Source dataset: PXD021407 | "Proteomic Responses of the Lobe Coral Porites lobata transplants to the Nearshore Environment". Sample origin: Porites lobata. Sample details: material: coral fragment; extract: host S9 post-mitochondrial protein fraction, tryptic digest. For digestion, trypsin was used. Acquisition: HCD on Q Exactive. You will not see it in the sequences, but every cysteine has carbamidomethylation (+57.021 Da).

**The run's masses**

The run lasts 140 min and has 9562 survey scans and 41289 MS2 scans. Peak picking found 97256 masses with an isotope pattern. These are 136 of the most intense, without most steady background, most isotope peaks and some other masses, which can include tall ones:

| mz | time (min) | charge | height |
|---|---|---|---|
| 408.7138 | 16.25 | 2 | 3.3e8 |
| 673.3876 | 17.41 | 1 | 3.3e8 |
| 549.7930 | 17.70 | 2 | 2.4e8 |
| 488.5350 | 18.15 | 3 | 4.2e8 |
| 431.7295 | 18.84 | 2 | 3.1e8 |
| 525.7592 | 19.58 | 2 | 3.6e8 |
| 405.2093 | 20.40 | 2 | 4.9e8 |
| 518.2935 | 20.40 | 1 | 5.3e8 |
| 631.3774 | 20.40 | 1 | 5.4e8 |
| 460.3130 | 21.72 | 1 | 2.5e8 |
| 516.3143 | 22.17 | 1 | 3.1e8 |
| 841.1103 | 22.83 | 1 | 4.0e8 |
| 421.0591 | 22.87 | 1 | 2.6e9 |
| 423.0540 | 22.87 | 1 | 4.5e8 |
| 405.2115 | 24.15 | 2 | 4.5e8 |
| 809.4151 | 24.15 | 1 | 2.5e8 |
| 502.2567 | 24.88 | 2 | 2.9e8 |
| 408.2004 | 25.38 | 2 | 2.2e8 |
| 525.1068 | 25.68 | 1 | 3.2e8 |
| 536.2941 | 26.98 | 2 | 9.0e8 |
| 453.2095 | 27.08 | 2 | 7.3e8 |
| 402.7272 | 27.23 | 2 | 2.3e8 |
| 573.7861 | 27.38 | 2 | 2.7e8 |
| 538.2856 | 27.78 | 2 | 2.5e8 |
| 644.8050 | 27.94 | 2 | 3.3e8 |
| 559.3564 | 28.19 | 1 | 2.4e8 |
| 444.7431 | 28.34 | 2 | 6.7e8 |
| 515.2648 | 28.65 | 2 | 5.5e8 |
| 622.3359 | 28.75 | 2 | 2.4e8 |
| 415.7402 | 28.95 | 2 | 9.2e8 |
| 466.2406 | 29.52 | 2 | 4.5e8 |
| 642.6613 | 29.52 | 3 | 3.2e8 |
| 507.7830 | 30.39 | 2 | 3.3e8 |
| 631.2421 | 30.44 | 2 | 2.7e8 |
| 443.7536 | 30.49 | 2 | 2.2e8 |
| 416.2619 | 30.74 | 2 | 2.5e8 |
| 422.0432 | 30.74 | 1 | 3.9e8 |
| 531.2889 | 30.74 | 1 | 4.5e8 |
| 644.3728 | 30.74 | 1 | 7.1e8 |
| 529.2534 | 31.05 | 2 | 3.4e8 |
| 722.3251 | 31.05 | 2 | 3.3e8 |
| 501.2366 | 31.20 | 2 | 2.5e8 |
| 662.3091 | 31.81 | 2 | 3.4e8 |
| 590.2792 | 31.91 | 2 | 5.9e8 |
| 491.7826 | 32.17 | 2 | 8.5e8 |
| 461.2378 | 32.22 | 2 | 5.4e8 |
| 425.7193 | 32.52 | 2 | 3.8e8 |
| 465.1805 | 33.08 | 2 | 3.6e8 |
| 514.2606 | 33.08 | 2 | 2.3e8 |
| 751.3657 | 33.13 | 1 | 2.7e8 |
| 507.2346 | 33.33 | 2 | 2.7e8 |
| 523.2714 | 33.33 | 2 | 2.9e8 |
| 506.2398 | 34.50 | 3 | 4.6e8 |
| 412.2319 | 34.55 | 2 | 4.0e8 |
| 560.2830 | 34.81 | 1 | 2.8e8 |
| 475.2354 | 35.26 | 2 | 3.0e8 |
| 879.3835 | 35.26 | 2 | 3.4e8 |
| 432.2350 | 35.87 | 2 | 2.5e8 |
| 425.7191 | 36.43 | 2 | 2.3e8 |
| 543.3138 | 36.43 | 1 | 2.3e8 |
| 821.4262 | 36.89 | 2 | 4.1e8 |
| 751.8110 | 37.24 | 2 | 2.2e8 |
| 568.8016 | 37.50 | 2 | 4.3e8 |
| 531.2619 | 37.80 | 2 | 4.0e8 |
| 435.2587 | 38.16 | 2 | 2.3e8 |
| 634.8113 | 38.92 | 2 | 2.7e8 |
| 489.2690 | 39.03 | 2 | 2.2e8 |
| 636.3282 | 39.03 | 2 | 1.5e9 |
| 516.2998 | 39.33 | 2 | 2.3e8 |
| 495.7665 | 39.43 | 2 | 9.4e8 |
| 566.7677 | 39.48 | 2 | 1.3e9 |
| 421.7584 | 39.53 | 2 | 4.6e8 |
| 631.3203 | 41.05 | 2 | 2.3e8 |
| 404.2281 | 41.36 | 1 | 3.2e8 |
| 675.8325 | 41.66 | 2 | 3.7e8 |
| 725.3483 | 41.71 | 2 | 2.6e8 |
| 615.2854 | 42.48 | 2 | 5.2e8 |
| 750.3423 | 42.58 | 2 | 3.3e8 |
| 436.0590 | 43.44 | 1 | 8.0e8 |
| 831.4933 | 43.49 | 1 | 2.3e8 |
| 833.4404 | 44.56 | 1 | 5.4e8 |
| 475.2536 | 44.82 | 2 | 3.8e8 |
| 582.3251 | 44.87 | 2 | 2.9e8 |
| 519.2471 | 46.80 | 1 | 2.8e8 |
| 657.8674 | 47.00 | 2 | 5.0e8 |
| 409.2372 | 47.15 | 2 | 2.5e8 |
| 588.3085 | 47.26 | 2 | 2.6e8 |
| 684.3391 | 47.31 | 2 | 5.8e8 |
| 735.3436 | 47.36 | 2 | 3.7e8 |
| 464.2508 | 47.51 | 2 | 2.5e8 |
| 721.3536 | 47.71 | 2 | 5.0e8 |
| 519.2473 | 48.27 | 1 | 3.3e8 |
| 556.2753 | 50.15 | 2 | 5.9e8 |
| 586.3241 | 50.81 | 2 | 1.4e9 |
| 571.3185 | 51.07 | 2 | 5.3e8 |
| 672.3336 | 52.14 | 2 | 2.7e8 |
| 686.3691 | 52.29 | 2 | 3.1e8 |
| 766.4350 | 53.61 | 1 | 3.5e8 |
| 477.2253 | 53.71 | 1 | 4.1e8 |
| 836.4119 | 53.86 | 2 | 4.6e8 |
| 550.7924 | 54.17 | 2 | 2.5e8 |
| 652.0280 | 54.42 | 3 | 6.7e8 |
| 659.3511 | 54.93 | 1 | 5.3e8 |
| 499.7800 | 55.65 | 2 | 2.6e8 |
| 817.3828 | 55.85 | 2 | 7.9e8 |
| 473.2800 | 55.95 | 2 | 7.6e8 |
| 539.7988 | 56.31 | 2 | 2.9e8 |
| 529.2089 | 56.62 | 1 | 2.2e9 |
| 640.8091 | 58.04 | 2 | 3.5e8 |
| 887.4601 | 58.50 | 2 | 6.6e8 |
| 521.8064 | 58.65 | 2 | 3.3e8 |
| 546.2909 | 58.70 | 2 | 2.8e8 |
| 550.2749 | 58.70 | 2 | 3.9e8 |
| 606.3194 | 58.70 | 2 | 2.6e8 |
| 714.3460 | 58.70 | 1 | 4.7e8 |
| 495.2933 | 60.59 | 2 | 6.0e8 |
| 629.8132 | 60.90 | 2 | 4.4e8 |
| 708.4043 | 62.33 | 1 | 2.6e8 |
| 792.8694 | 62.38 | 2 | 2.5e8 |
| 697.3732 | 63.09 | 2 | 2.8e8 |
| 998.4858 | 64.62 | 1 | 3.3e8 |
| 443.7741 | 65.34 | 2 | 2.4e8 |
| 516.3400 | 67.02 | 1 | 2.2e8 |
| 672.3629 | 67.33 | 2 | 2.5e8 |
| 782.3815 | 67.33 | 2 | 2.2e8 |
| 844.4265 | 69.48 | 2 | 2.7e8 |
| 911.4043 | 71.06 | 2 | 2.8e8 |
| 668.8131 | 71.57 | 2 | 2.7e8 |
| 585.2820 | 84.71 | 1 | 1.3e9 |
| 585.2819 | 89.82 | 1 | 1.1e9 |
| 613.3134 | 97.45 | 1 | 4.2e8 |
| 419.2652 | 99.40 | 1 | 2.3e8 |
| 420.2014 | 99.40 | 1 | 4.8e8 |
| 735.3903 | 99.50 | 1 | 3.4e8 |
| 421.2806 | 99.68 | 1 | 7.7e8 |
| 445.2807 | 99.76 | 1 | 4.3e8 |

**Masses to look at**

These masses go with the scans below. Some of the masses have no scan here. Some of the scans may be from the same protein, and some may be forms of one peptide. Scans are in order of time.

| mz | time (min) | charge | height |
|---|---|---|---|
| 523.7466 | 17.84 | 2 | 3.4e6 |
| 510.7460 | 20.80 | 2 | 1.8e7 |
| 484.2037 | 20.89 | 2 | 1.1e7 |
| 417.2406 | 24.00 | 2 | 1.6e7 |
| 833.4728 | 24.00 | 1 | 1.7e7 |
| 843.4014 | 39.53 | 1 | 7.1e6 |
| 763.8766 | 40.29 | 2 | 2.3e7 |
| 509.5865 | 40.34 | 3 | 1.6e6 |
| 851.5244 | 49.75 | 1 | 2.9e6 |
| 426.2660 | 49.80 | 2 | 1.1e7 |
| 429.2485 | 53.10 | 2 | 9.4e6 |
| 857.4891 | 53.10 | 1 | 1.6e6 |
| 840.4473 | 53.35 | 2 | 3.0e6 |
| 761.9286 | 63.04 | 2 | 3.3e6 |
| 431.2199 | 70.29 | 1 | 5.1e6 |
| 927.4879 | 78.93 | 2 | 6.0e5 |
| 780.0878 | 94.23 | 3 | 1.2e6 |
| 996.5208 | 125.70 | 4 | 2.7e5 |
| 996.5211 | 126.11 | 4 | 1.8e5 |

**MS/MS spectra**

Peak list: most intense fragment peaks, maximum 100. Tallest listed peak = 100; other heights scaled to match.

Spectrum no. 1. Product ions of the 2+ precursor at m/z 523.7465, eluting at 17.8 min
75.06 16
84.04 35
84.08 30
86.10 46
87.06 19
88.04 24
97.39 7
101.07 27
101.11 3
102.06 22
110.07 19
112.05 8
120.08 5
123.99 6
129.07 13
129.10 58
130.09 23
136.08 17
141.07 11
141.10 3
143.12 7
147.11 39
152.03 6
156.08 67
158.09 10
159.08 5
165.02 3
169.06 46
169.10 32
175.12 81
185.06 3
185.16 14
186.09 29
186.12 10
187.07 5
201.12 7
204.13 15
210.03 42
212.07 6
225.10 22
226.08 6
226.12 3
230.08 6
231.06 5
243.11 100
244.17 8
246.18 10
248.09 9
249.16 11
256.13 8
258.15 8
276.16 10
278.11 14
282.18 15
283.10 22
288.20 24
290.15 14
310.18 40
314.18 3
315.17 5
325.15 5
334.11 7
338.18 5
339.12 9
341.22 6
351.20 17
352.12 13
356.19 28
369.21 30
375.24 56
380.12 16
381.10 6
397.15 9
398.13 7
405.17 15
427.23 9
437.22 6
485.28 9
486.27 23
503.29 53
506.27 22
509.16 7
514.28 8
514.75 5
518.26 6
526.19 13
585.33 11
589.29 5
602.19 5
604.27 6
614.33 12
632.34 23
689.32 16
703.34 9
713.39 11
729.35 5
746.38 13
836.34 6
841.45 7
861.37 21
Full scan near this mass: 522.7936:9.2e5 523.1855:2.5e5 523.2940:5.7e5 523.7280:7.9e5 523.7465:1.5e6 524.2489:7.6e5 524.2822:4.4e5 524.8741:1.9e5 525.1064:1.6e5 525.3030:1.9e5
Identified fragments: 175.12 (y1+) | 375.24 (y3+) | 503.29 (y4+) | 86.10 (immonium L/I) | 169.06 (b2-H2O+) | 84.04 (immonium E-H2O) | 101.07 (immonium Q) | 288.20 (y2+) | 632.34 (y5+) | 486.27 (y4-NH3+) | 102.06 (a1+) | 283.10 (b3-H2O+) | 87.06 (immonium N) | 746.38 (y6+) | 526.19 (b5-H2O+) | 614.33 (y5-H2O+) | 158.09 (y1-NH3+) | 485.28 (y4-H2O+) | 397.15 (b4-H2O+) | 398.13 (b4-NH3+) | 729.35 (y6-NH3+) | 187.07 (b2+) | 159.08 (a2+)
ID: EGNNEQSLR 99%
From: Uncharacterized protein (PLOB_00042819, A0ABN8N464)

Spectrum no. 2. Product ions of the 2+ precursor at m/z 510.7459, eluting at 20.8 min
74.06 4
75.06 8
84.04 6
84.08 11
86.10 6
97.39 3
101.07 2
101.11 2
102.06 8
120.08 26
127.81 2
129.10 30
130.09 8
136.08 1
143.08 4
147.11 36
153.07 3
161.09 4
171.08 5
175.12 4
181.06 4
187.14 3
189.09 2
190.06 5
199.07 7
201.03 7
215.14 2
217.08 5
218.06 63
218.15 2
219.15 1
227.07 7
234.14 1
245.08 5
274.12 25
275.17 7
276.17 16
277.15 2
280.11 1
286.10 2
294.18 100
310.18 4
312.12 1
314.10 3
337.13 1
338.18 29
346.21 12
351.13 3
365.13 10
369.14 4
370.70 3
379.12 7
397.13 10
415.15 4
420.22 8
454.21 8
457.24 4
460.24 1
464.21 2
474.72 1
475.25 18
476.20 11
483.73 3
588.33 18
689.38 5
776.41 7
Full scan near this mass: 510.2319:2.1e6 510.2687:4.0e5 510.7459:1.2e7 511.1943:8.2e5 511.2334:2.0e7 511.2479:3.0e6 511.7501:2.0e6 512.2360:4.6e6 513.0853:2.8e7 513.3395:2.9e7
Identified fragments: 147.11 (y1+) | 129.10 (y1-H2O+) | 475.25 (y5+) | 588.33 (y6+) | 346.21 (y4+) | 84.08 (immonium K-NH3) | 102.06 (a1+) | 130.09 (y1-NH3+) | 227.07 (b2-H2O+) | 776.41 (y8+) | 275.17 (y3+) | 86.10 (immonium L/I) | 84.04 (immonium E-H2O) | 217.08 (a2+) | 245.08 (b2+) | 689.38 (y7+) | 457.24 (y5-H2O+) | 415.15 (b4-H2O+) | 74.06 (immonium T) | 314.10 (b3-H2O+) | 218.15 (y2+) | 101.11 (immonium K)
ID: EDSTLEAGAK 99%
From: kynurenine--oxoglutarate transaminase (PLOB_00017077, A0ABN8R8C9)

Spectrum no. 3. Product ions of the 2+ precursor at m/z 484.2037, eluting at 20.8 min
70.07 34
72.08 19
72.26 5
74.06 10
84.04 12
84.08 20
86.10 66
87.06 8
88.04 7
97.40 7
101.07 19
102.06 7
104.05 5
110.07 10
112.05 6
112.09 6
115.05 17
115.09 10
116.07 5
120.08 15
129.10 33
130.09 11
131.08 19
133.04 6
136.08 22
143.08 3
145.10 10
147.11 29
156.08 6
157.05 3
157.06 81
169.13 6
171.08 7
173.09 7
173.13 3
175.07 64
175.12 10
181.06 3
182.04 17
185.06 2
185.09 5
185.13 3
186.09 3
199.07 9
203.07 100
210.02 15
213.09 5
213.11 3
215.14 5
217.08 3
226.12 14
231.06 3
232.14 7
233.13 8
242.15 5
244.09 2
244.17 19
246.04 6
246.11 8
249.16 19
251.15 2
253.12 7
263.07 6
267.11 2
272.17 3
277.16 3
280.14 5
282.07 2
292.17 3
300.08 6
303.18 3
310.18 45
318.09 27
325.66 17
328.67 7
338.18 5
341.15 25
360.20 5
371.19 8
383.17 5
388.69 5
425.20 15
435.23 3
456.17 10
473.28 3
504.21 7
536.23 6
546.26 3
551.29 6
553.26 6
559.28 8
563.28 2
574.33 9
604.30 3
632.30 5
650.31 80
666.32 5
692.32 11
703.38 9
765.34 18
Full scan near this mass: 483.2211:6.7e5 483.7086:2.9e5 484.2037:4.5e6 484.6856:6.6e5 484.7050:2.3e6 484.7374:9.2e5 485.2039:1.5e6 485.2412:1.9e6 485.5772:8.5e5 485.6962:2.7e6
Identified fragments: 203.07 (b2+) | 650.31 (y5+) | 175.07 (a2+) | 310.18 (y2+) | 70.07 (immonium P) | 129.10 (y1-H2O+) | 147.11 (y1+) | 318.09 (b3+) | 341.15 (int DPQ) | 136.08 (immonium Y) | 84.08 (immonium K-NH3) | 101.07 (immonium Q) | 765.34 (y6+) | 325.66 (y5++) | 425.20 (y3+) | 84.04 (immonium Q-NH3) | 130.09 (y1-NH3+) | 456.17 (int DDPQ) | 88.04 (immonium D) | 504.21 (int PQDY) | 300.08 (b3-H2O+) | 536.23 (y4-NH3+) | 553.26 (y4+) | 632.30 (y5-H2O+) | 383.17 (y6++) | 292.17 (y2-H2O+) | 185.06 (b2-H2O+)
ID: SDDPQDYK 99%
From: kynurenine--oxoglutarate transaminase (PLOB_00017077, A0ABN8R8C9)

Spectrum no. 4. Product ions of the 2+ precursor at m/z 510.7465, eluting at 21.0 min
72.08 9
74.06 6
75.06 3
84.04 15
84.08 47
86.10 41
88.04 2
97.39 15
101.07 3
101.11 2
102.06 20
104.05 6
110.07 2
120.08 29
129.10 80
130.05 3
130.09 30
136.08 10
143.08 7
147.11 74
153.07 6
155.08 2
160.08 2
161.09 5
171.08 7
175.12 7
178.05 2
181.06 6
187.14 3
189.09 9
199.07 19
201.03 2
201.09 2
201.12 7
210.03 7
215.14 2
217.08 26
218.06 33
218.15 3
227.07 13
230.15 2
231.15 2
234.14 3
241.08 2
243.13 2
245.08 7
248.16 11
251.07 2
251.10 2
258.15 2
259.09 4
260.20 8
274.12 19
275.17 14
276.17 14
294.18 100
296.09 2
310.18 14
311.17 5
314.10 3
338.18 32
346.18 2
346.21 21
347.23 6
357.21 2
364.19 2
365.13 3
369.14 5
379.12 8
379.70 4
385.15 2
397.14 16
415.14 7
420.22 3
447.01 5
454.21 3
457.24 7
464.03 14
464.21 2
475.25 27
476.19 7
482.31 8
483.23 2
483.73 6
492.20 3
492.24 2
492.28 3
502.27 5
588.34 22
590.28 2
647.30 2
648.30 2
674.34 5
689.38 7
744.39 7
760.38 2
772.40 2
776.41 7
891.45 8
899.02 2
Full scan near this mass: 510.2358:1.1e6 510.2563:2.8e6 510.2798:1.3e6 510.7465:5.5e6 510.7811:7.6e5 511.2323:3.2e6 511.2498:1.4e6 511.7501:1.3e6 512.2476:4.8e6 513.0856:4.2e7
The same precursor as scan 2 and at about the same time. The peaks in common include scan 2's y1+, y2+, y3+, y4+, y5+, y6+, y7+ and y8+.
Identified fragments: 129.10 (y1-H2O+) | 147.11 (y1+) | 84.08 (immonium K-NH3) | 86.10 (immonium L/I) | 130.09 (y1-NH3+) | 475.25 (y5+) | 217.08 (a2+) | 588.34 (y6+) | 346.21 (y4+) | 102.06 (a1+) | 84.04 (immonium E-H2O) | 275.17 (y3+) | 227.07 (b2-H2O+) | 891.45 (y9+) | 689.38 (y7+) | 245.08 (b2+) | 776.41 (y8+) | 201.12 (y2-NH3+) | 415.14 (b4-H2O+) | 457.24 (y5-H2O+) | 74.06 (immonium T) | 379.70 (y8-H2O++) | 218.15 (y2+) | 314.10 (b3-H2O+) | 101.11 (immonium K) | 88.04 (immonium D) | 258.15 (y3-NH3+)
ID: EDSTLEAGAK 99%
From: kynurenine--oxoglutarate transaminase (PLOB_00017077, A0ABN8R8C9)

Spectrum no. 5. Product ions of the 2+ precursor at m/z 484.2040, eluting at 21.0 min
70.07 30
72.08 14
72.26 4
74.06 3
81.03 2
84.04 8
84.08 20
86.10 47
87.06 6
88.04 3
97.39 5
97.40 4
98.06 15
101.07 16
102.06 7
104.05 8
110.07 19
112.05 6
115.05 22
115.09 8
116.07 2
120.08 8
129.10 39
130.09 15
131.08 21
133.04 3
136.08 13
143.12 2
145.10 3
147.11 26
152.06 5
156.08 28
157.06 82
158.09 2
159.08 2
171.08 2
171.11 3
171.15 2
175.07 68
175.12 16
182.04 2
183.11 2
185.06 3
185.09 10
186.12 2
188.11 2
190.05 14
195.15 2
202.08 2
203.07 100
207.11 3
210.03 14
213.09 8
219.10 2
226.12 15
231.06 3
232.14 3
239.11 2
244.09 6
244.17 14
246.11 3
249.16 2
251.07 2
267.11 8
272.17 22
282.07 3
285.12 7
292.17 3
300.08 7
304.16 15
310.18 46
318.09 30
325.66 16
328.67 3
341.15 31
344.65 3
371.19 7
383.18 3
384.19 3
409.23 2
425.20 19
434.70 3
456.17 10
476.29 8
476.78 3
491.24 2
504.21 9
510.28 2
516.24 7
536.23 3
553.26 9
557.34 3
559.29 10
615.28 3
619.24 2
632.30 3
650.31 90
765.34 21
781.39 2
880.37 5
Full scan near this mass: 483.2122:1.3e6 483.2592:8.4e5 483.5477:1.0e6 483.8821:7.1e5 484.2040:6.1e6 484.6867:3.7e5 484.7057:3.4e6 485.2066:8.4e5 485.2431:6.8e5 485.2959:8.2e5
Same precursor as scan 3 and at about the same time. Recurring here: scan 3's y1+, y2+, y3+, y4+, y5+, y5++, y6+ and y6++.
Identified fragments: 203.07 (b2+) | 650.31 (y5+) | 175.07 (a2+) | 310.18 (y2+) | 129.10 (y1-H2O+) | 341.15 (int DPQ) | 70.07 (immonium P) | 318.09 (b3+) | 147.11 (y1+) | 765.34 (y6+) | 84.08 (immonium K-NH3) | 425.20 (y3+) | 325.66 (y5++) | 101.07 (immonium Q) | 226.12 (int PQ) | 130.09 (y1-NH3+) | 136.08 (immonium Y) | 456.17 (int DDPQ) | 185.09 (int DP-CO) | 553.26 (y4+) | 504.21 (int PQDY) | 84.04 (immonium Q-NH3) | 213.09 (int DP) | 300.08 (b3-H2O+) | 244.09 (int QD) | 880.37 (y7+) | 383.18 (y6++) | 632.30 (y5-H2O+) | 231.06 (int DD) | 88.04 (immonium D) | 185.06 (b2-H2O+) | 292.17 (y2-H2O+) | 536.23 (y4-NH3+)
ID: SDDPQDYK 99%
From: kynurenine--oxoglutarate transaminase (PLOB_00017077, A0ABN8R8C9)

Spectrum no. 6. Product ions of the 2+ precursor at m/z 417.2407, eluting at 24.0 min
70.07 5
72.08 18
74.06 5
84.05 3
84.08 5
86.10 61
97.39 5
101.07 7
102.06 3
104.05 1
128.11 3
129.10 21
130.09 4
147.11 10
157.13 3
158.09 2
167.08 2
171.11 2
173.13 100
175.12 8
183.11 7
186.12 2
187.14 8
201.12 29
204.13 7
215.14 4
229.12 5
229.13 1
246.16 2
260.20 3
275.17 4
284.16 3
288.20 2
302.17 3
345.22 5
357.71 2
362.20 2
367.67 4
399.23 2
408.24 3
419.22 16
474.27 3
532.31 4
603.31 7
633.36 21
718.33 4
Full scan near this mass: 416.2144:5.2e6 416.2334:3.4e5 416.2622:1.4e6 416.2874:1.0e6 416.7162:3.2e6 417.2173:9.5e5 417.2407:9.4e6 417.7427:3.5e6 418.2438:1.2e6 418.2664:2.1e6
Identified fragments: 173.13 (a2+) | 86.10 (immonium L/I) | 201.12 (b2+) | 633.36 (y7+) | 129.10 (y1-H2O+) | 72.08 (immonium V) | 419.22 (y5+) | 147.11 (y1+) | 187.14 (int TI-CO) | 183.11 (b2-H2O+) | 204.13 (y2+) | 74.06 (a1+) | 84.08 (immonium K-NH3) | 532.31 (y6+) | 130.09 (y1-NH3+) | 275.17 (y3+) | 215.14 (int TI) | 302.17 (b3+) | 284.16 (b3-H2O+) | 408.24 (parent-H2O++) | 186.12 (y2-H2O+) | 362.20 (y4+) | 357.71 (y8-H2O++) | 171.11 (int IG)
ID: TVTIGSAGK 99%
From: kynurenine--oxoglutarate transaminase (PLOB_00017077, A0ABN8R8C9)

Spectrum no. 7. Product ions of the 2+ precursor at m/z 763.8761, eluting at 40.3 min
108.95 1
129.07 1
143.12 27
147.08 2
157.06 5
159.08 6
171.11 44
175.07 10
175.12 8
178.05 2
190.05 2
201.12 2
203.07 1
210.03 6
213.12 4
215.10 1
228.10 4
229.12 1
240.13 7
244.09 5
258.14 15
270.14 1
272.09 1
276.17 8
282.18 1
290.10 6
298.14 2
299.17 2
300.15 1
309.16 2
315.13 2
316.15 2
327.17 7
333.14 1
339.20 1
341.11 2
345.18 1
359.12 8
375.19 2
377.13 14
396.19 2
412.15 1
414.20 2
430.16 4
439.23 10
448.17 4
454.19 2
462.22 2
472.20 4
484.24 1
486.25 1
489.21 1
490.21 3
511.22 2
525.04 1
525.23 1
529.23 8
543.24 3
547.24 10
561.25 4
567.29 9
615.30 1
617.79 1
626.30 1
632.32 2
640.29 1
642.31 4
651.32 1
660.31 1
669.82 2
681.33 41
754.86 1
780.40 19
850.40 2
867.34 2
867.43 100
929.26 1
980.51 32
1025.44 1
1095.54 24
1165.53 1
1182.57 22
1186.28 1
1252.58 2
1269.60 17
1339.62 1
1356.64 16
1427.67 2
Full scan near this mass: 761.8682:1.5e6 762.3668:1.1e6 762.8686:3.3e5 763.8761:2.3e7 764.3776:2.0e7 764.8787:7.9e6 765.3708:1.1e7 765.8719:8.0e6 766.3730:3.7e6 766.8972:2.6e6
Identified fragments: 867.43 (y7+) | 171.11 (b2+) | 681.33 (y5+) | 980.51 (y8+) | 143.12 (a2+) | 1095.54 (y9+) | 1182.57 (y10+) | 780.40 (y6+) | 1269.60 (y11+) | 1356.64 (y12+) | 258.14 (b3+) | 377.13 (int SSSD) | 547.24 (b6+) | 439.23 (y3+) | 175.07 (int SS) | 567.29 (y4+) | 276.17 (y2+) | 175.12 (y1+) | 529.23 (b6-H2O+) | 240.13 (b3-H2O+) | 327.17 (b4-H2O+) | 290.10 (int SSD) | 159.08 (int AS) | 157.06 (int SS-H2O) | 642.31 (b7-H2O+) | 147.08 (int SS-CO) | 201.12 (int IS) | 298.14 (int SDI-H2O) | 414.20 (b5-H2O+) | 1252.58 (y11-NH3+) | 632.32 (a7+) | 1427.67 (y13+) | 850.40 (y7-NH3+) | 669.82 (y12-H2O++) | 316.15 (int SDI) | 345.18 (b4+) | 1339.62 (y12-NH3+) | 626.30 (y11-H2O++) | 229.12 (int DI) | 272.09 (int SSD-H2O) | 660.31 (b7+) | 203.07 (int SD) | 333.14 (int ASSS)
ID: VASSSDISVNQYTR 99%
From: kynurenine--oxoglutarate transaminase (PLOB_00017077, A0ABN8R8C9)

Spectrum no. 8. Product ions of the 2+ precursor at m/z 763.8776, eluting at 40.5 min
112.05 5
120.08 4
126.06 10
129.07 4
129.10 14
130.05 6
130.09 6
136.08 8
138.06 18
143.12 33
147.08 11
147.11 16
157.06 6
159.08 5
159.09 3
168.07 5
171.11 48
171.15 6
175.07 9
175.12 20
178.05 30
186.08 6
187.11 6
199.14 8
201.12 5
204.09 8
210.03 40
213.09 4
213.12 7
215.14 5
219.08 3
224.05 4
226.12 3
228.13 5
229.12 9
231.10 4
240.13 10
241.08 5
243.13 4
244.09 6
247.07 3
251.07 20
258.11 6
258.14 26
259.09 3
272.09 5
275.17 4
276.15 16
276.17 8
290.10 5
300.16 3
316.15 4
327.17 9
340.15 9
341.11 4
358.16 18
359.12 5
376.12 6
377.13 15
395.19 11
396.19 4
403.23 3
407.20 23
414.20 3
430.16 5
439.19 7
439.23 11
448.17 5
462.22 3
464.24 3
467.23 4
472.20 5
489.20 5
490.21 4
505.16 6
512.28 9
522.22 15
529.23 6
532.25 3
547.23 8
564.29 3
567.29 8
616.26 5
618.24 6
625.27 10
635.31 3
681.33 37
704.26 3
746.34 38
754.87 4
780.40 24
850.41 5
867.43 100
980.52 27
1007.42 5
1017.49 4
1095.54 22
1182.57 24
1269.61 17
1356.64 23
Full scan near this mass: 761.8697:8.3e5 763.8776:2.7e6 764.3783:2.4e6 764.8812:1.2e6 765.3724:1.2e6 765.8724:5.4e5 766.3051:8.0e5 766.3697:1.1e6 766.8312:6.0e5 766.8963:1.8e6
Same precursor as scan 7 and at about the same time. The peaks in common include scan 7's y5+, y6+, y7+, y8+, y9+, y10+, y11+ and y12+.
Identified fragments: 867.43 (y7+) | 171.11 (b2+) | 681.33 (y5+) | 143.12 (a2+) | 980.52 (y8+) | 258.14 (b3+) | 780.40 (y6+) | 1182.57 (y10+) | 1356.64 (y12+) | 1095.54 (y9+) | 175.12 (y1+) | 1269.61 (y11+) | 377.13 (int SSSD) | 147.08 (int SS-CO) | 439.23 (y3+) | 240.13 (b3-H2O+) | 175.07 (int SS) | 327.17 (b4-H2O+) | 229.12 (int DI) | 136.08 (immonium Y) | 547.23 (b6+) | 276.17 (y2+) | 567.29 (y4+) | 157.06 (int SS-H2O) | 529.23 (b6-H2O+) | 187.11 (int SV) | 201.12 (int IS) | 159.08 (int AS) | 850.41 (y7-NH3+) | 290.10 (int SSD) | 272.09 (int SSD-H2O) | 754.87 (parent-H2O++) | 316.15 (int SDI) | 635.31 (y11++) | 414.20 (b5-H2O+)
ID: VASSSDISVNQYTR 99%
From: kynurenine--oxoglutarate transaminase (PLOB_00017077, A0ABN8R8C9)

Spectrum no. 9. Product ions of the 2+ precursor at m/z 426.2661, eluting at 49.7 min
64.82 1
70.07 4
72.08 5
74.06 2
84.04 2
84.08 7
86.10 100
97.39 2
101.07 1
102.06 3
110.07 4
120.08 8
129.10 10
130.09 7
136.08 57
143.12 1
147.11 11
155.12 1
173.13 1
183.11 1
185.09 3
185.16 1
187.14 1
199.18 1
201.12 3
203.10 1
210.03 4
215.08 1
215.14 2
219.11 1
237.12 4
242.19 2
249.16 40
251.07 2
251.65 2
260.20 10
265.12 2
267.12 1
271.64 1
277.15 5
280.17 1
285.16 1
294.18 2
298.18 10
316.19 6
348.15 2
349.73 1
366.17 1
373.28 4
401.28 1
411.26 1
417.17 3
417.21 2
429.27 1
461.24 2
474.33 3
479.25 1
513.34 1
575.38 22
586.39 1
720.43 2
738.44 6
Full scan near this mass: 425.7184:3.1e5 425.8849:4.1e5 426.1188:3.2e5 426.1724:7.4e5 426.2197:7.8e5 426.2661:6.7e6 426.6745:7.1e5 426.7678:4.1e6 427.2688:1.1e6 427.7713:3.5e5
Identified fragments: 86.10 (immonium L/I) | 136.08 (immonium Y) | 249.16 (a2+) | 575.38 (y5+) | 147.11 (y1+) | 260.20 (y2+) | 298.18 (int TTL-H2O) | 129.10 (y1-H2O+) | 84.08 (immonium K-NH3) | 130.09 (y1-NH3+) | 316.19 (int TTL) | 738.44 (y6+) | 277.15 (b2+) | 373.28 (y3+) | 237.12 (int YT-CO) | 474.33 (y4+) | 185.09 (int TT-H2O) | 720.43 (y6-H2O+) | 74.06 (immonium T) | 348.15 (int YTT-H2O) | 215.14 (int TL) | 461.24 (b4-H2O+) | 265.12 (int YT) | 242.19 (y2-H2O+) | 429.27 (int TTLL) | 203.10 (int TT) | 366.17 (int YTT) | 479.25 (b4+) | 187.14 (int TL-CO)
ID: LYTTLLK 99%
From: kynurenine--oxoglutarate transaminase (PLOB_00017077, A0ABN8R8C9)

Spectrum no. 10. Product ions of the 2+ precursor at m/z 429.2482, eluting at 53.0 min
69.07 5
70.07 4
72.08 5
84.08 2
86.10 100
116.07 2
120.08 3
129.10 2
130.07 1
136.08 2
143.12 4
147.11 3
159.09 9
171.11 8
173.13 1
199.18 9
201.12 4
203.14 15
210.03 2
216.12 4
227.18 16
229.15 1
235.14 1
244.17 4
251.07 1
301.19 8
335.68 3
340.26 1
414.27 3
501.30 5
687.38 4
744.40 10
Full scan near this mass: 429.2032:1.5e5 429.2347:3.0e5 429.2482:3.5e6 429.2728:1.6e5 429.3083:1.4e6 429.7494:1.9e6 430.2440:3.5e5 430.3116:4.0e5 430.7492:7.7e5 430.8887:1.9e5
Identified fragments: 86.10 (immonium L/I) | 744.40 (y7+) | 159.09 (immonium W) | 301.19 (y3+) | 171.11 (b2+) | 501.30 (y5+) | 201.12 (int SI) | 143.12 (a2+) | 687.38 (y6+) | 70.07 (immonium P) | 244.17 (y2+) | 335.68 (y6-NH3++) | 147.11 (y1+) | 414.27 (y4+) | 129.10 (y1-H2O+) | 84.08 (immonium K-NH3) | 173.13 (int SI-CO)
ID: IGWSIGPK 99%
From: kynurenine--oxoglutarate transaminase (PLOB_00017077, A0ABN8R8C9)

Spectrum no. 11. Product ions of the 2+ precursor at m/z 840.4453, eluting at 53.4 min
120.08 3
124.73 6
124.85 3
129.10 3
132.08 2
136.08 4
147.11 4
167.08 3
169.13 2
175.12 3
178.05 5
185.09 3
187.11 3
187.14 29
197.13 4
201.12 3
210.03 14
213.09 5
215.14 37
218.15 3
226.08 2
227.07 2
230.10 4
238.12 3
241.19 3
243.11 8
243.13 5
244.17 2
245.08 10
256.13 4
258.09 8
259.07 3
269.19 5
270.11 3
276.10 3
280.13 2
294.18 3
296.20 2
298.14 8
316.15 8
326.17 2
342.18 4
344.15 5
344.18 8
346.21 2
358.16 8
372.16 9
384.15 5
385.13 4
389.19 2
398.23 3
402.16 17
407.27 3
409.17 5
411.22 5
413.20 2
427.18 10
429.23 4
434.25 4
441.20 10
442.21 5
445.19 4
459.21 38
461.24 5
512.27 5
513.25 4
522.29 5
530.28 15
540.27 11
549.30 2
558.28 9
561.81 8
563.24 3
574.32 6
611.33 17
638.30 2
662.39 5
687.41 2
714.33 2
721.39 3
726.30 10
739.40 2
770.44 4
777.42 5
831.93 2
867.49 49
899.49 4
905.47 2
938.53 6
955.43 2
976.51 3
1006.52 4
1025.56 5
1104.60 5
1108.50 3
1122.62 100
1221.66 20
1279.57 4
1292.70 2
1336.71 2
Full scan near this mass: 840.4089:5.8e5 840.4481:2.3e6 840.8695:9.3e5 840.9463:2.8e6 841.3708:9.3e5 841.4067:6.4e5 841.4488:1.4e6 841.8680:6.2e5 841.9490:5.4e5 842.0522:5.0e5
Identified fragments: 1122.62 (y11+) | 867.49 (y8+) | 459.21 (b4+) | 215.14 (b2+) | 187.14 (a2+) | 530.28 (a5+) | 540.27 (b5-H2O+) | 245.08 (int ED) | 441.20 (b4-H2O+) | 558.28 (b5+) | 344.18 (b3+) | 358.16 (int LED) | 561.81 (y11++) | 938.53 (y9+) | 574.32 (y5+) | 461.24 (y4+) | 522.29 (int PPVID) | 243.13 (int LE) | 1104.60 (y11-H2O+) | 1025.56 (y10+) | 344.15 (int EDV) | 770.44 (y7+) | 434.25 (y8++) | 197.13 (b2-H2O+) | 256.13 (int PSA) | 147.11 (y1+) | 129.10 (y1-H2O+) | 407.27 (int PPVI) | 167.08 (int PS-H2O) | 238.12 (int PSA-H2O) | 185.09 (int PS) | 294.18 (int PPV) | 218.15 (y2+) | 201.12 (y2-NH3+) | 1336.71 (y13+) | 346.21 (y3+) | 326.17 (b3-H2O+) | 831.93 (parent-NH3++) | 549.30 (int PSAPPV) | 227.07 (int ED-H2O)
ID: TLEDVPSAPPVIDQAK 99%
From: Uncharacterized protein (PLOB_00042819, A0ABN8N464)

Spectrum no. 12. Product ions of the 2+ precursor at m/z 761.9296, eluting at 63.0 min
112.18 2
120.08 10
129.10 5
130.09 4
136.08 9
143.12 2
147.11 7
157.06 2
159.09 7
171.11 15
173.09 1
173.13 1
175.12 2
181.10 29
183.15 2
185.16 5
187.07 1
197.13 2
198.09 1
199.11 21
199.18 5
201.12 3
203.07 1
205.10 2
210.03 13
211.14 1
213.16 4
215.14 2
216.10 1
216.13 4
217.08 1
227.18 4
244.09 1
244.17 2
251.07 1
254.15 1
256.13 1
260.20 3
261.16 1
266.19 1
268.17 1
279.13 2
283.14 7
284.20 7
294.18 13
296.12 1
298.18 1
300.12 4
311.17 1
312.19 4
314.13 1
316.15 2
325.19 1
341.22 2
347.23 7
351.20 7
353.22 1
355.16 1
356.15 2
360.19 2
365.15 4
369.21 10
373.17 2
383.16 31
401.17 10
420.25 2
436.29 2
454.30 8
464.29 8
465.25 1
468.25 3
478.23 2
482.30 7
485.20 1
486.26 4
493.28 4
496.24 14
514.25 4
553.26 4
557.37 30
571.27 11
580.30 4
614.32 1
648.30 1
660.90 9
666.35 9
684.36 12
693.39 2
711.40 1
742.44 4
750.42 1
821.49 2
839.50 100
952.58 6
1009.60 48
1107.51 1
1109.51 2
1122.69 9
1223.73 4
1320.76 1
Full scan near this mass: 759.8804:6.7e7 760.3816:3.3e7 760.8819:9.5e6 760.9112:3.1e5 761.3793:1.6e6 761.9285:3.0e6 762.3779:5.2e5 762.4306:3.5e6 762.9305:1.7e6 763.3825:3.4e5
Identified fragments: 839.50 (y8+) | 1009.60 (y10+) | 383.16 (b4-H2O+) | 557.37 (y5+) | 181.10 (int PT-H2O) | 199.11 (int PT) | 171.11 (int IG) | 496.24 (b5-H2O+) | 294.18 (int PTI-H2O) | 684.36 (b7+) | 571.27 (b6+) | 401.17 (b4+) | 369.21 (int PTIG) | 660.90 (y13++) | 666.35 (b7-H2O+) | 1122.69 (y11+) | 284.20 (int IGL) | 147.11 (y1+) | 283.14 (int PGQ) | 347.23 (y3+) | 482.30 (int PTIGL) | 952.58 (y9+) | 129.10 (y1-H2O+) | 312.19 (int PTI) | 742.44 (y7+) | 553.26 (b6-H2O+) | 130.09 (y1-NH3+) | 514.25 (b5+) | 1223.73 (y12+) | 580.30 (int PGQPLS) | 493.28 (int PGQPL) | 300.12 (b3+) | 486.26 (a5+) | 201.12 (int LS) | 260.20 (y2+) | 420.25 (y8++) | 373.17 (a4+) | 215.14 (int TI) | 143.12 (int IG-CO) | 197.13 (int TI-H2O) | 821.49 (y8-H2O+) | 183.15 (int LP-CO) | 268.17 (int GLP) | 296.12 (int DPT-H2O) | 298.18 (int PLS) | 173.13 (int LS-CO) | 203.07 (b2+) | 211.14 (int LP) | 314.13 (int DPT) | 325.19 (int GLPG)
ID: SDPTIGLPGQPLSLK 99%
From: Uncharacterized protein (PLOB_00042819, A0ABN8N464)

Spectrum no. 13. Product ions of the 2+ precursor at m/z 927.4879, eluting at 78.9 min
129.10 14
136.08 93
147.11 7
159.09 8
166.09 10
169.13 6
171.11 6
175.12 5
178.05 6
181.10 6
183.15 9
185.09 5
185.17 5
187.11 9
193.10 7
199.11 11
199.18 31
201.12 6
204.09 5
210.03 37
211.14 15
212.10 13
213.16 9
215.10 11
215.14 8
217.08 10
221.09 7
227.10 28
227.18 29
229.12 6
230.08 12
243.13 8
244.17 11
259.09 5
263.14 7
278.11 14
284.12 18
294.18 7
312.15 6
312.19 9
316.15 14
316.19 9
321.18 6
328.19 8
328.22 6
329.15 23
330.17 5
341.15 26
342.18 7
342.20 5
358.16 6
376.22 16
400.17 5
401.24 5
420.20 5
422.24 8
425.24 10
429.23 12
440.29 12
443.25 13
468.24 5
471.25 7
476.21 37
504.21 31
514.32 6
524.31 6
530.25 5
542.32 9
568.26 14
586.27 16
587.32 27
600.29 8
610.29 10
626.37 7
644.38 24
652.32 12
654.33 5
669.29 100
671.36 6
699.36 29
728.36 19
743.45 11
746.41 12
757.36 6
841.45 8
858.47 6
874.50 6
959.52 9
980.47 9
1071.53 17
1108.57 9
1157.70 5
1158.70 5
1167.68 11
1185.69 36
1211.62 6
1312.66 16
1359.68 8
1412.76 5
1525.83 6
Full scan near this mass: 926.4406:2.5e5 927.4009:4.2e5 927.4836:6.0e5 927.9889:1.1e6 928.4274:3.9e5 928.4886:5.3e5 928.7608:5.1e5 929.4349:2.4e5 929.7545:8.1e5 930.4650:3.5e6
Identified fragments: 669.29 (y6+) | 136.08 (immonium Y) | 1185.69 (b11+) | 504.21 (int PEGGY) | 199.18 (a2+) | 227.18 (b2+) | 341.15 (int PEGG) | 329.15 (y2+) | 284.12 (int PEG) | 1312.66 (y12+) | 316.15 (int TDV) | 278.11 (int GGY) | 443.25 (b4+) | 746.41 (b7+) | 440.29 (int KPTI) | 429.23 (int LTDV) | 1167.68 (b11-H2O+) | 166.09 (y1+) | 425.24 (b4-H2O+) | 542.32 (b5+) | 1108.57 (y10+) | 312.19 (int PTI) | 980.47 (y9+) | 294.18 (int PTI-H2O) | 312.15 (int LTD-H2O) | 1525.83 (b15+) | 524.31 (b5-H2O+) | 328.22 (b3+) | 514.32 (a5+) | 874.50 (b8+) | 1158.70 (a11+ 13C) | 1157.70 (a11+) | 330.17 (int LTD)
ID: LLTDVGFKPTIPEGGYF 99%
From: kynurenine--oxoglutarate transaminase (PLOB_00017077, A0ABN8R8C9)

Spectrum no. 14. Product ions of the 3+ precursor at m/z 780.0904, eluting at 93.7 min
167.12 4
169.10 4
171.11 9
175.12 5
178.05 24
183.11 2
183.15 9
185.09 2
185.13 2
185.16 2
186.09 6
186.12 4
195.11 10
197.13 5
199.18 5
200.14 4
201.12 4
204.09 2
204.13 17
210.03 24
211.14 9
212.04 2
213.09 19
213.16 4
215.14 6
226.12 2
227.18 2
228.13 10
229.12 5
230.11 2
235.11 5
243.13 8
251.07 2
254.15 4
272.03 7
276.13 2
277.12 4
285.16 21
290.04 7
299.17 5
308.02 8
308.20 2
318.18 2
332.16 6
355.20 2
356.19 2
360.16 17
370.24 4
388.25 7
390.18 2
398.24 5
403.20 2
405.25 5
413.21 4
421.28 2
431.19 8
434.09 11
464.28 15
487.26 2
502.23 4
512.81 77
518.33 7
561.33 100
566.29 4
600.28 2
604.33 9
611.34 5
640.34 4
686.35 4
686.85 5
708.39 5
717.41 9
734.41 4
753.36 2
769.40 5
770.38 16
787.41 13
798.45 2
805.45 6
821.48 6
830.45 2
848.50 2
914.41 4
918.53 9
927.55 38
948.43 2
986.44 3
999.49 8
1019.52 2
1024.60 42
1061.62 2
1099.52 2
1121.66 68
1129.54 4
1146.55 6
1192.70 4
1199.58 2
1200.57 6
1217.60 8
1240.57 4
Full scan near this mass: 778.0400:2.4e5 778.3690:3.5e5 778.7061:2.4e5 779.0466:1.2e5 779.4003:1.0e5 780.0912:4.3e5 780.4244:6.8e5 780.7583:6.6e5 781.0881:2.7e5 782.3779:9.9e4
Identified fragments: 561.33 (y11++) | 512.81 (y10++) | 1121.66 (y11+) | 1024.60 (y10+) | 927.55 (y9+) | 285.16 (b3+) | 213.09 (int PD) | 360.16 (int FPD) | 204.13 (y2+) | 770.38 (b8-NH3+) | 464.28 (y9++) | 787.41 (b8+) | 195.11 (int PP) | 228.13 (int NL) | 211.14 (int PI) | 604.33 (y6+) | 183.15 (int PI-CO) | 171.11 (b2+) | 717.41 (y7+) | 999.49 (b10+) | 431.19 (int PDFA) | 1217.60 (b12+) | 388.25 (y4+) | 518.33 (int PPPII) | 1200.57 (b12-NH3+) | 1146.55 (b11+) | 186.09 (int GQ) | 199.18 (int II-CO) | 398.24 (b4+) | 611.34 (int PIISEA) | 405.25 (int PPPI) | 299.17 (int LGQ) | 769.40 (b8-H2O+) | 640.34 (b7+) | 201.12 (int IS) | 169.10 (int AP) | 186.12 (y2-H2O+) | 200.14 (int NL-CO) | 1129.54 (b11-NH3+) | 370.24 (y4-H2O+) | 1192.70 (y12+) | 566.29 (b6-NH3+) | 413.21 (int NLGQ) | 167.12 (int PP-CO) | 227.18 (int II) | 185.13 (int AL) | 185.09 (int PD-CO) | 308.20 (int PPI) | 390.18 (int GQGF) | 1199.58 (b12-H2O+) | 421.28 (int PPII) | 356.19 (int LGQG) | 183.11 (int IS-H2O)
ID: AVNLGQGFPDFAPPPIISEALGK 99%
From: kynurenine--oxoglutarate transaminase (PLOB_00017077, A0ABN8R8C9)

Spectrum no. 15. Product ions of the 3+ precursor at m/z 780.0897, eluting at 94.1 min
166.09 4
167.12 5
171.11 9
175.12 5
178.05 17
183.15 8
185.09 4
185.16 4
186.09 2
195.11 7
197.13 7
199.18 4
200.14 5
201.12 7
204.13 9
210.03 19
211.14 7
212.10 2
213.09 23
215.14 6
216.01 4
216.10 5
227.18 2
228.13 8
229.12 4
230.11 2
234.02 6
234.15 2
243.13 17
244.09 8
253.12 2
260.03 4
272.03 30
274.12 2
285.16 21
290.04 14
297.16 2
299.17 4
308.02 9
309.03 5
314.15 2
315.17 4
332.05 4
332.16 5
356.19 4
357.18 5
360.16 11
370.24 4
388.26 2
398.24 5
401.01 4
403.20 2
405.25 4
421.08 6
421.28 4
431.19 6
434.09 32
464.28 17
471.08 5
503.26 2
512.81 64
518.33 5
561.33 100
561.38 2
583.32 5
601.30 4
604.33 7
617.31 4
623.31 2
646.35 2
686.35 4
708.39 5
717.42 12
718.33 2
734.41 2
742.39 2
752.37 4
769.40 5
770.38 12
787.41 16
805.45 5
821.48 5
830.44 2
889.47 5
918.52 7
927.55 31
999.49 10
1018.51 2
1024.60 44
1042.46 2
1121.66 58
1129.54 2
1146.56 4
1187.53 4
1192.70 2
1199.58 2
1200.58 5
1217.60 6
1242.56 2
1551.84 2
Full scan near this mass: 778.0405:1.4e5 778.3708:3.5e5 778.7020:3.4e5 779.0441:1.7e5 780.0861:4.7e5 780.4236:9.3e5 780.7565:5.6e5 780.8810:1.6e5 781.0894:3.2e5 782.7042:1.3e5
Same precursor as scan 14 and at about the same time. The peaks in common include scan 14's y7+, y9+, y9++, y10+, y10++, y11+, y11++ and y12+.
Identified fragments: 561.33 (y11++) | 512.81 (y10++) | 1121.66 (y11+) | 1024.60 (y10+) | 927.55 (y9+) | 213.09 (int PD) | 285.16 (b3+) | 464.28 (y9++) | 787.41 (b8+) | 717.42 (y7+) | 770.38 (b8-NH3+) | 360.16 (int FPD) | 999.49 (b10+) | 204.13 (y2+) | 171.11 (b2+) | 183.15 (int PI-CO) | 228.13 (int NL) | 195.11 (int PP) | 604.33 (y6+) | 211.14 (int PI) | 201.12 (int IS) | 431.19 (int PDFA) | 1217.60 (b12+) | 1200.58 (b12-NH3+) | 200.14 (int NL-CO) | 167.12 (int PP-CO) | 398.24 (b4+) | 583.32 (b6+) | 769.40 (b8-H2O+) | 518.33 (int PPPII) | 405.25 (int PPPI) | 185.09 (int PD-CO) | 356.19 (int LGQG) | 1146.56 (b11+) | 199.18 (int II-CO) | 299.17 (int LGQ) | 370.24 (y4-H2O+) | 421.28 (int PPII) | 227.18 (int II) | 1551.84 (y15+) | 1199.58 (b12-H2O+) | 186.09 (int GQ) | 1129.54 (b11-NH3+) | 623.31 (b7-NH3+) | 1192.70 (y12+) | 388.26 (y4+)
ID: AVNLGQGFPDFAPPPIISEALGK 99%
From: kynurenine--oxoglutarate transaminase (PLOB_00017077, A0ABN8R8C9)

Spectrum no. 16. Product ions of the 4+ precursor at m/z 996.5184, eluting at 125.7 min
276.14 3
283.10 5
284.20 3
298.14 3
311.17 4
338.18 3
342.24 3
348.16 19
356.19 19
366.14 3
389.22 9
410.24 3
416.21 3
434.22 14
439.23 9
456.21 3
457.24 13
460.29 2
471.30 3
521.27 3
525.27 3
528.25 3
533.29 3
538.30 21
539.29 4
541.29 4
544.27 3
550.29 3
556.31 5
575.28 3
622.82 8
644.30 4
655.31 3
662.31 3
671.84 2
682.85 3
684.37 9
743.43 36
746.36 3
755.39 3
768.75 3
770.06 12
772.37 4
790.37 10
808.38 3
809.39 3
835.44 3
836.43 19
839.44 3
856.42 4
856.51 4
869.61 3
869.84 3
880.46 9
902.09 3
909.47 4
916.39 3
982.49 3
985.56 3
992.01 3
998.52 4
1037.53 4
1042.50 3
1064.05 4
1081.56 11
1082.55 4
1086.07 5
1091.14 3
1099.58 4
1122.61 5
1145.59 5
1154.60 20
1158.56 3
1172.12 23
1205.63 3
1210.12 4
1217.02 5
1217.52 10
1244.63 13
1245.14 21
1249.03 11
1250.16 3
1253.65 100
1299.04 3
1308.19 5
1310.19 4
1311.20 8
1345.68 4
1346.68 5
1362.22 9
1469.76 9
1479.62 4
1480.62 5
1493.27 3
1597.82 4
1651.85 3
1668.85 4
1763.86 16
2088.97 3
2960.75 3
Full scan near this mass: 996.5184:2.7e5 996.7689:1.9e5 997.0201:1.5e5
Identified fragments: 1253.65 (y23++) | 743.43 (y7+) | 1245.14 (y23-NH3++) | 538.30 (b5-H2O+) | 1154.60 (y21++) | 348.16 (int AFE) | 356.19 (b3+) | 434.22 (y4+) | 1244.63 (b11-H2O+) | 457.24 (b4+) | 770.06 (y21+++) | 1081.56 (b10-H2O+) | 684.37 (b6+) | 1469.76 (y13+) | 439.23 (b4-H2O+) | 556.31 (b5+) | 1346.68 (b12-H2O+ 13C) | 1145.59 (y21-H2O++) | 1122.61 (y10+) | 1345.68 (b12-H2O+) | 856.51 (y8+) | 998.52 (b9+) | 1310.19 (y24++) | 1597.82 (y14+) | 1668.85 (y15+) | 1099.58 (b10+) | 1082.55 (b10-NH3+) | 985.56 (y9+) | 992.01 (parent-NH3++++) | 533.29 (y5+) | 416.21 (y4-H2O+) | 338.18 (b3-H2O+) | 456.21 (int PTQE)
ID: NLQTVQSQVTYTLPTPTQEALAQAFEHEIPLVGTEK with an M+1 precursor 99%
From: kynurenine--oxoglutarate transaminase (PLOB_00017077, A0ABN8R8C9)

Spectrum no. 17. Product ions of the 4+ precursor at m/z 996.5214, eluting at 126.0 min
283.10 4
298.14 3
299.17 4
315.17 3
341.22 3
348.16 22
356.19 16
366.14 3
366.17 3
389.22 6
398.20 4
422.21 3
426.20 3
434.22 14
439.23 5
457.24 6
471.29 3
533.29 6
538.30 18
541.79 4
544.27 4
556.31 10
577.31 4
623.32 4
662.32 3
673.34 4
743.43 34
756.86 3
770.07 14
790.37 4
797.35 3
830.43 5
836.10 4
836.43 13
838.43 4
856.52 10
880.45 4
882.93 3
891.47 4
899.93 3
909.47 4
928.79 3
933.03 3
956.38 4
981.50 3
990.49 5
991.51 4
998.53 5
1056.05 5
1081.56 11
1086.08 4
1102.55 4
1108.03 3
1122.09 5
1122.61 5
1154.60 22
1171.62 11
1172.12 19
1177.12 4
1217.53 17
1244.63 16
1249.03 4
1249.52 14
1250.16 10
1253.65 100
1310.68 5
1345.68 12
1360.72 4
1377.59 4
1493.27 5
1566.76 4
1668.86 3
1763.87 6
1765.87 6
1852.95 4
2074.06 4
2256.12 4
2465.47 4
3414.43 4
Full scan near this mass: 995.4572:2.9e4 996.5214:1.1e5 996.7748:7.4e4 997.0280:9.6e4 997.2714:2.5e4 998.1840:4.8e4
Identified fragments: 1253.65 (y23++) | 743.43 (y7+) | 348.16 (int AFE) | 1154.60 (y21++) | 538.30 (b5-H2O+) | 1244.63 (b11-H2O+) | 356.19 (b3+) | 434.22 (y4+) | 770.07 (y21+++) | 836.43 (y23+++ 13C) | 1345.68 (b12-H2O+) | 1081.56 (b10-H2O+) | 856.52 (y8+) | 556.31 (b5+) | 533.29 (y5+) | 457.24 (b4+) | 439.23 (b4-H2O+) | 998.53 (b9+) | 1122.61 (y10+) | 991.51 (y18++) | 836.10 (y23+++) | 891.47 (y16++) | 1360.72 (y25++) | 1668.86 (y15+) | 366.17 (int TYT) | 315.17 (int VQS) | 981.50 (b9-NH3+)
ID: NLQTVQSQVTYTLPTPTQEALAQAFEHEIPLVGTEK with an M+1 precursor 90%
From: kynurenine--oxoglutarate transaminase (PLOB_00017077, A0ABN8R8C9)

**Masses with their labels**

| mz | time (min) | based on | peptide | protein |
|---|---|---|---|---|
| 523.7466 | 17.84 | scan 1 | EGNNEQSLR | Uncharacterized protein (A0ABN8N464) |
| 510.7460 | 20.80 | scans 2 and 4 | EDSTLEAGAK | kynurenine--oxoglutarate transaminase (A0ABN8R8C9) |
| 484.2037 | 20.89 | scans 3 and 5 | SDDPQDYK | kynurenine--oxoglutarate transaminase (A0ABN8R8C9) |
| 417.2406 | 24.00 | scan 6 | TVTIGSAGK | kynurenine--oxoglutarate transaminase (A0ABN8R8C9) |
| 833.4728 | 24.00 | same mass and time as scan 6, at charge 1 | TVTIGSAGK | kynurenine--oxoglutarate transaminase (A0ABN8R8C9) |
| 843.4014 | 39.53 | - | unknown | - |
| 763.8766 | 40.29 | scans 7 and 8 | VASSSDISVNQYTR | kynurenine--oxoglutarate transaminase (A0ABN8R8C9) |
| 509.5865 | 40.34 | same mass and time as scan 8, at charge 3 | VASSSDISVNQYTR | kynurenine--oxoglutarate transaminase (A0ABN8R8C9) |
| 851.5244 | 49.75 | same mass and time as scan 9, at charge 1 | LYTTLLK | kynurenine--oxoglutarate transaminase (A0ABN8R8C9) |
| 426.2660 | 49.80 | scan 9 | LYTTLLK | kynurenine--oxoglutarate transaminase (A0ABN8R8C9) |
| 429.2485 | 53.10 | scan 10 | IGWSIGPK | kynurenine--oxoglutarate transaminase (A0ABN8R8C9) |
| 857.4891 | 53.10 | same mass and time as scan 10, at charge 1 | IGWSIGPK | kynurenine--oxoglutarate transaminase (A0ABN8R8C9) |
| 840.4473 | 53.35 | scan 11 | TLEDVPSAPPVIDQAK | Uncharacterized protein (A0ABN8N464) |
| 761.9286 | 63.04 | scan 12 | SDPTIGLPGQPLSLK | Uncharacterized protein (A0ABN8N464) |
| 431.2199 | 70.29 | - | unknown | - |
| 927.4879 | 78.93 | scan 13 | LLTDVGFKPTIPEGGYF | kynurenine--oxoglutarate transaminase (A0ABN8R8C9) |
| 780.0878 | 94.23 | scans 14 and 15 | AVNLGQGFPDFAPPPIISEALGK | kynurenine--oxoglutarate transaminase (A0ABN8R8C9) |
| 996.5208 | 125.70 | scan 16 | NLQTVQSQVTYTLPTPTQEALAQAFEHEIPLVGTEK with an M+1 precursor | kynurenine--oxoglutarate transaminase (A0ABN8R8C9) |
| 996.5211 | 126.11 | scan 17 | NLQTVQSQVTYTLPTPTQEALAQAFEHEIPLVGTEK with an M+1 precursor | kynurenine--oxoglutarate transaminase (A0ABN8R8C9) |

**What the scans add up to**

- Scans 1, 11 and 12: 3 peptides of Uncharacterized protein (PLOB_00042819, A0ABN8N464). These scans cover residues 141-155, 431-446 and 689-697 of its 1131 residues.
- Scans 2, 3, 4, 5, 6, 7, 8, 9, 10, 13, 14, 15, 16 and 17: 9 peptides of kynurenine--oxoglutarate transaminase (PLOB_00017077, A0ABN8R8C9). These scans cover residues 77-113, 127-133, 283-291, 300-307, 312-347, 367-383, 401-408 and 447-456 of its 469 residues.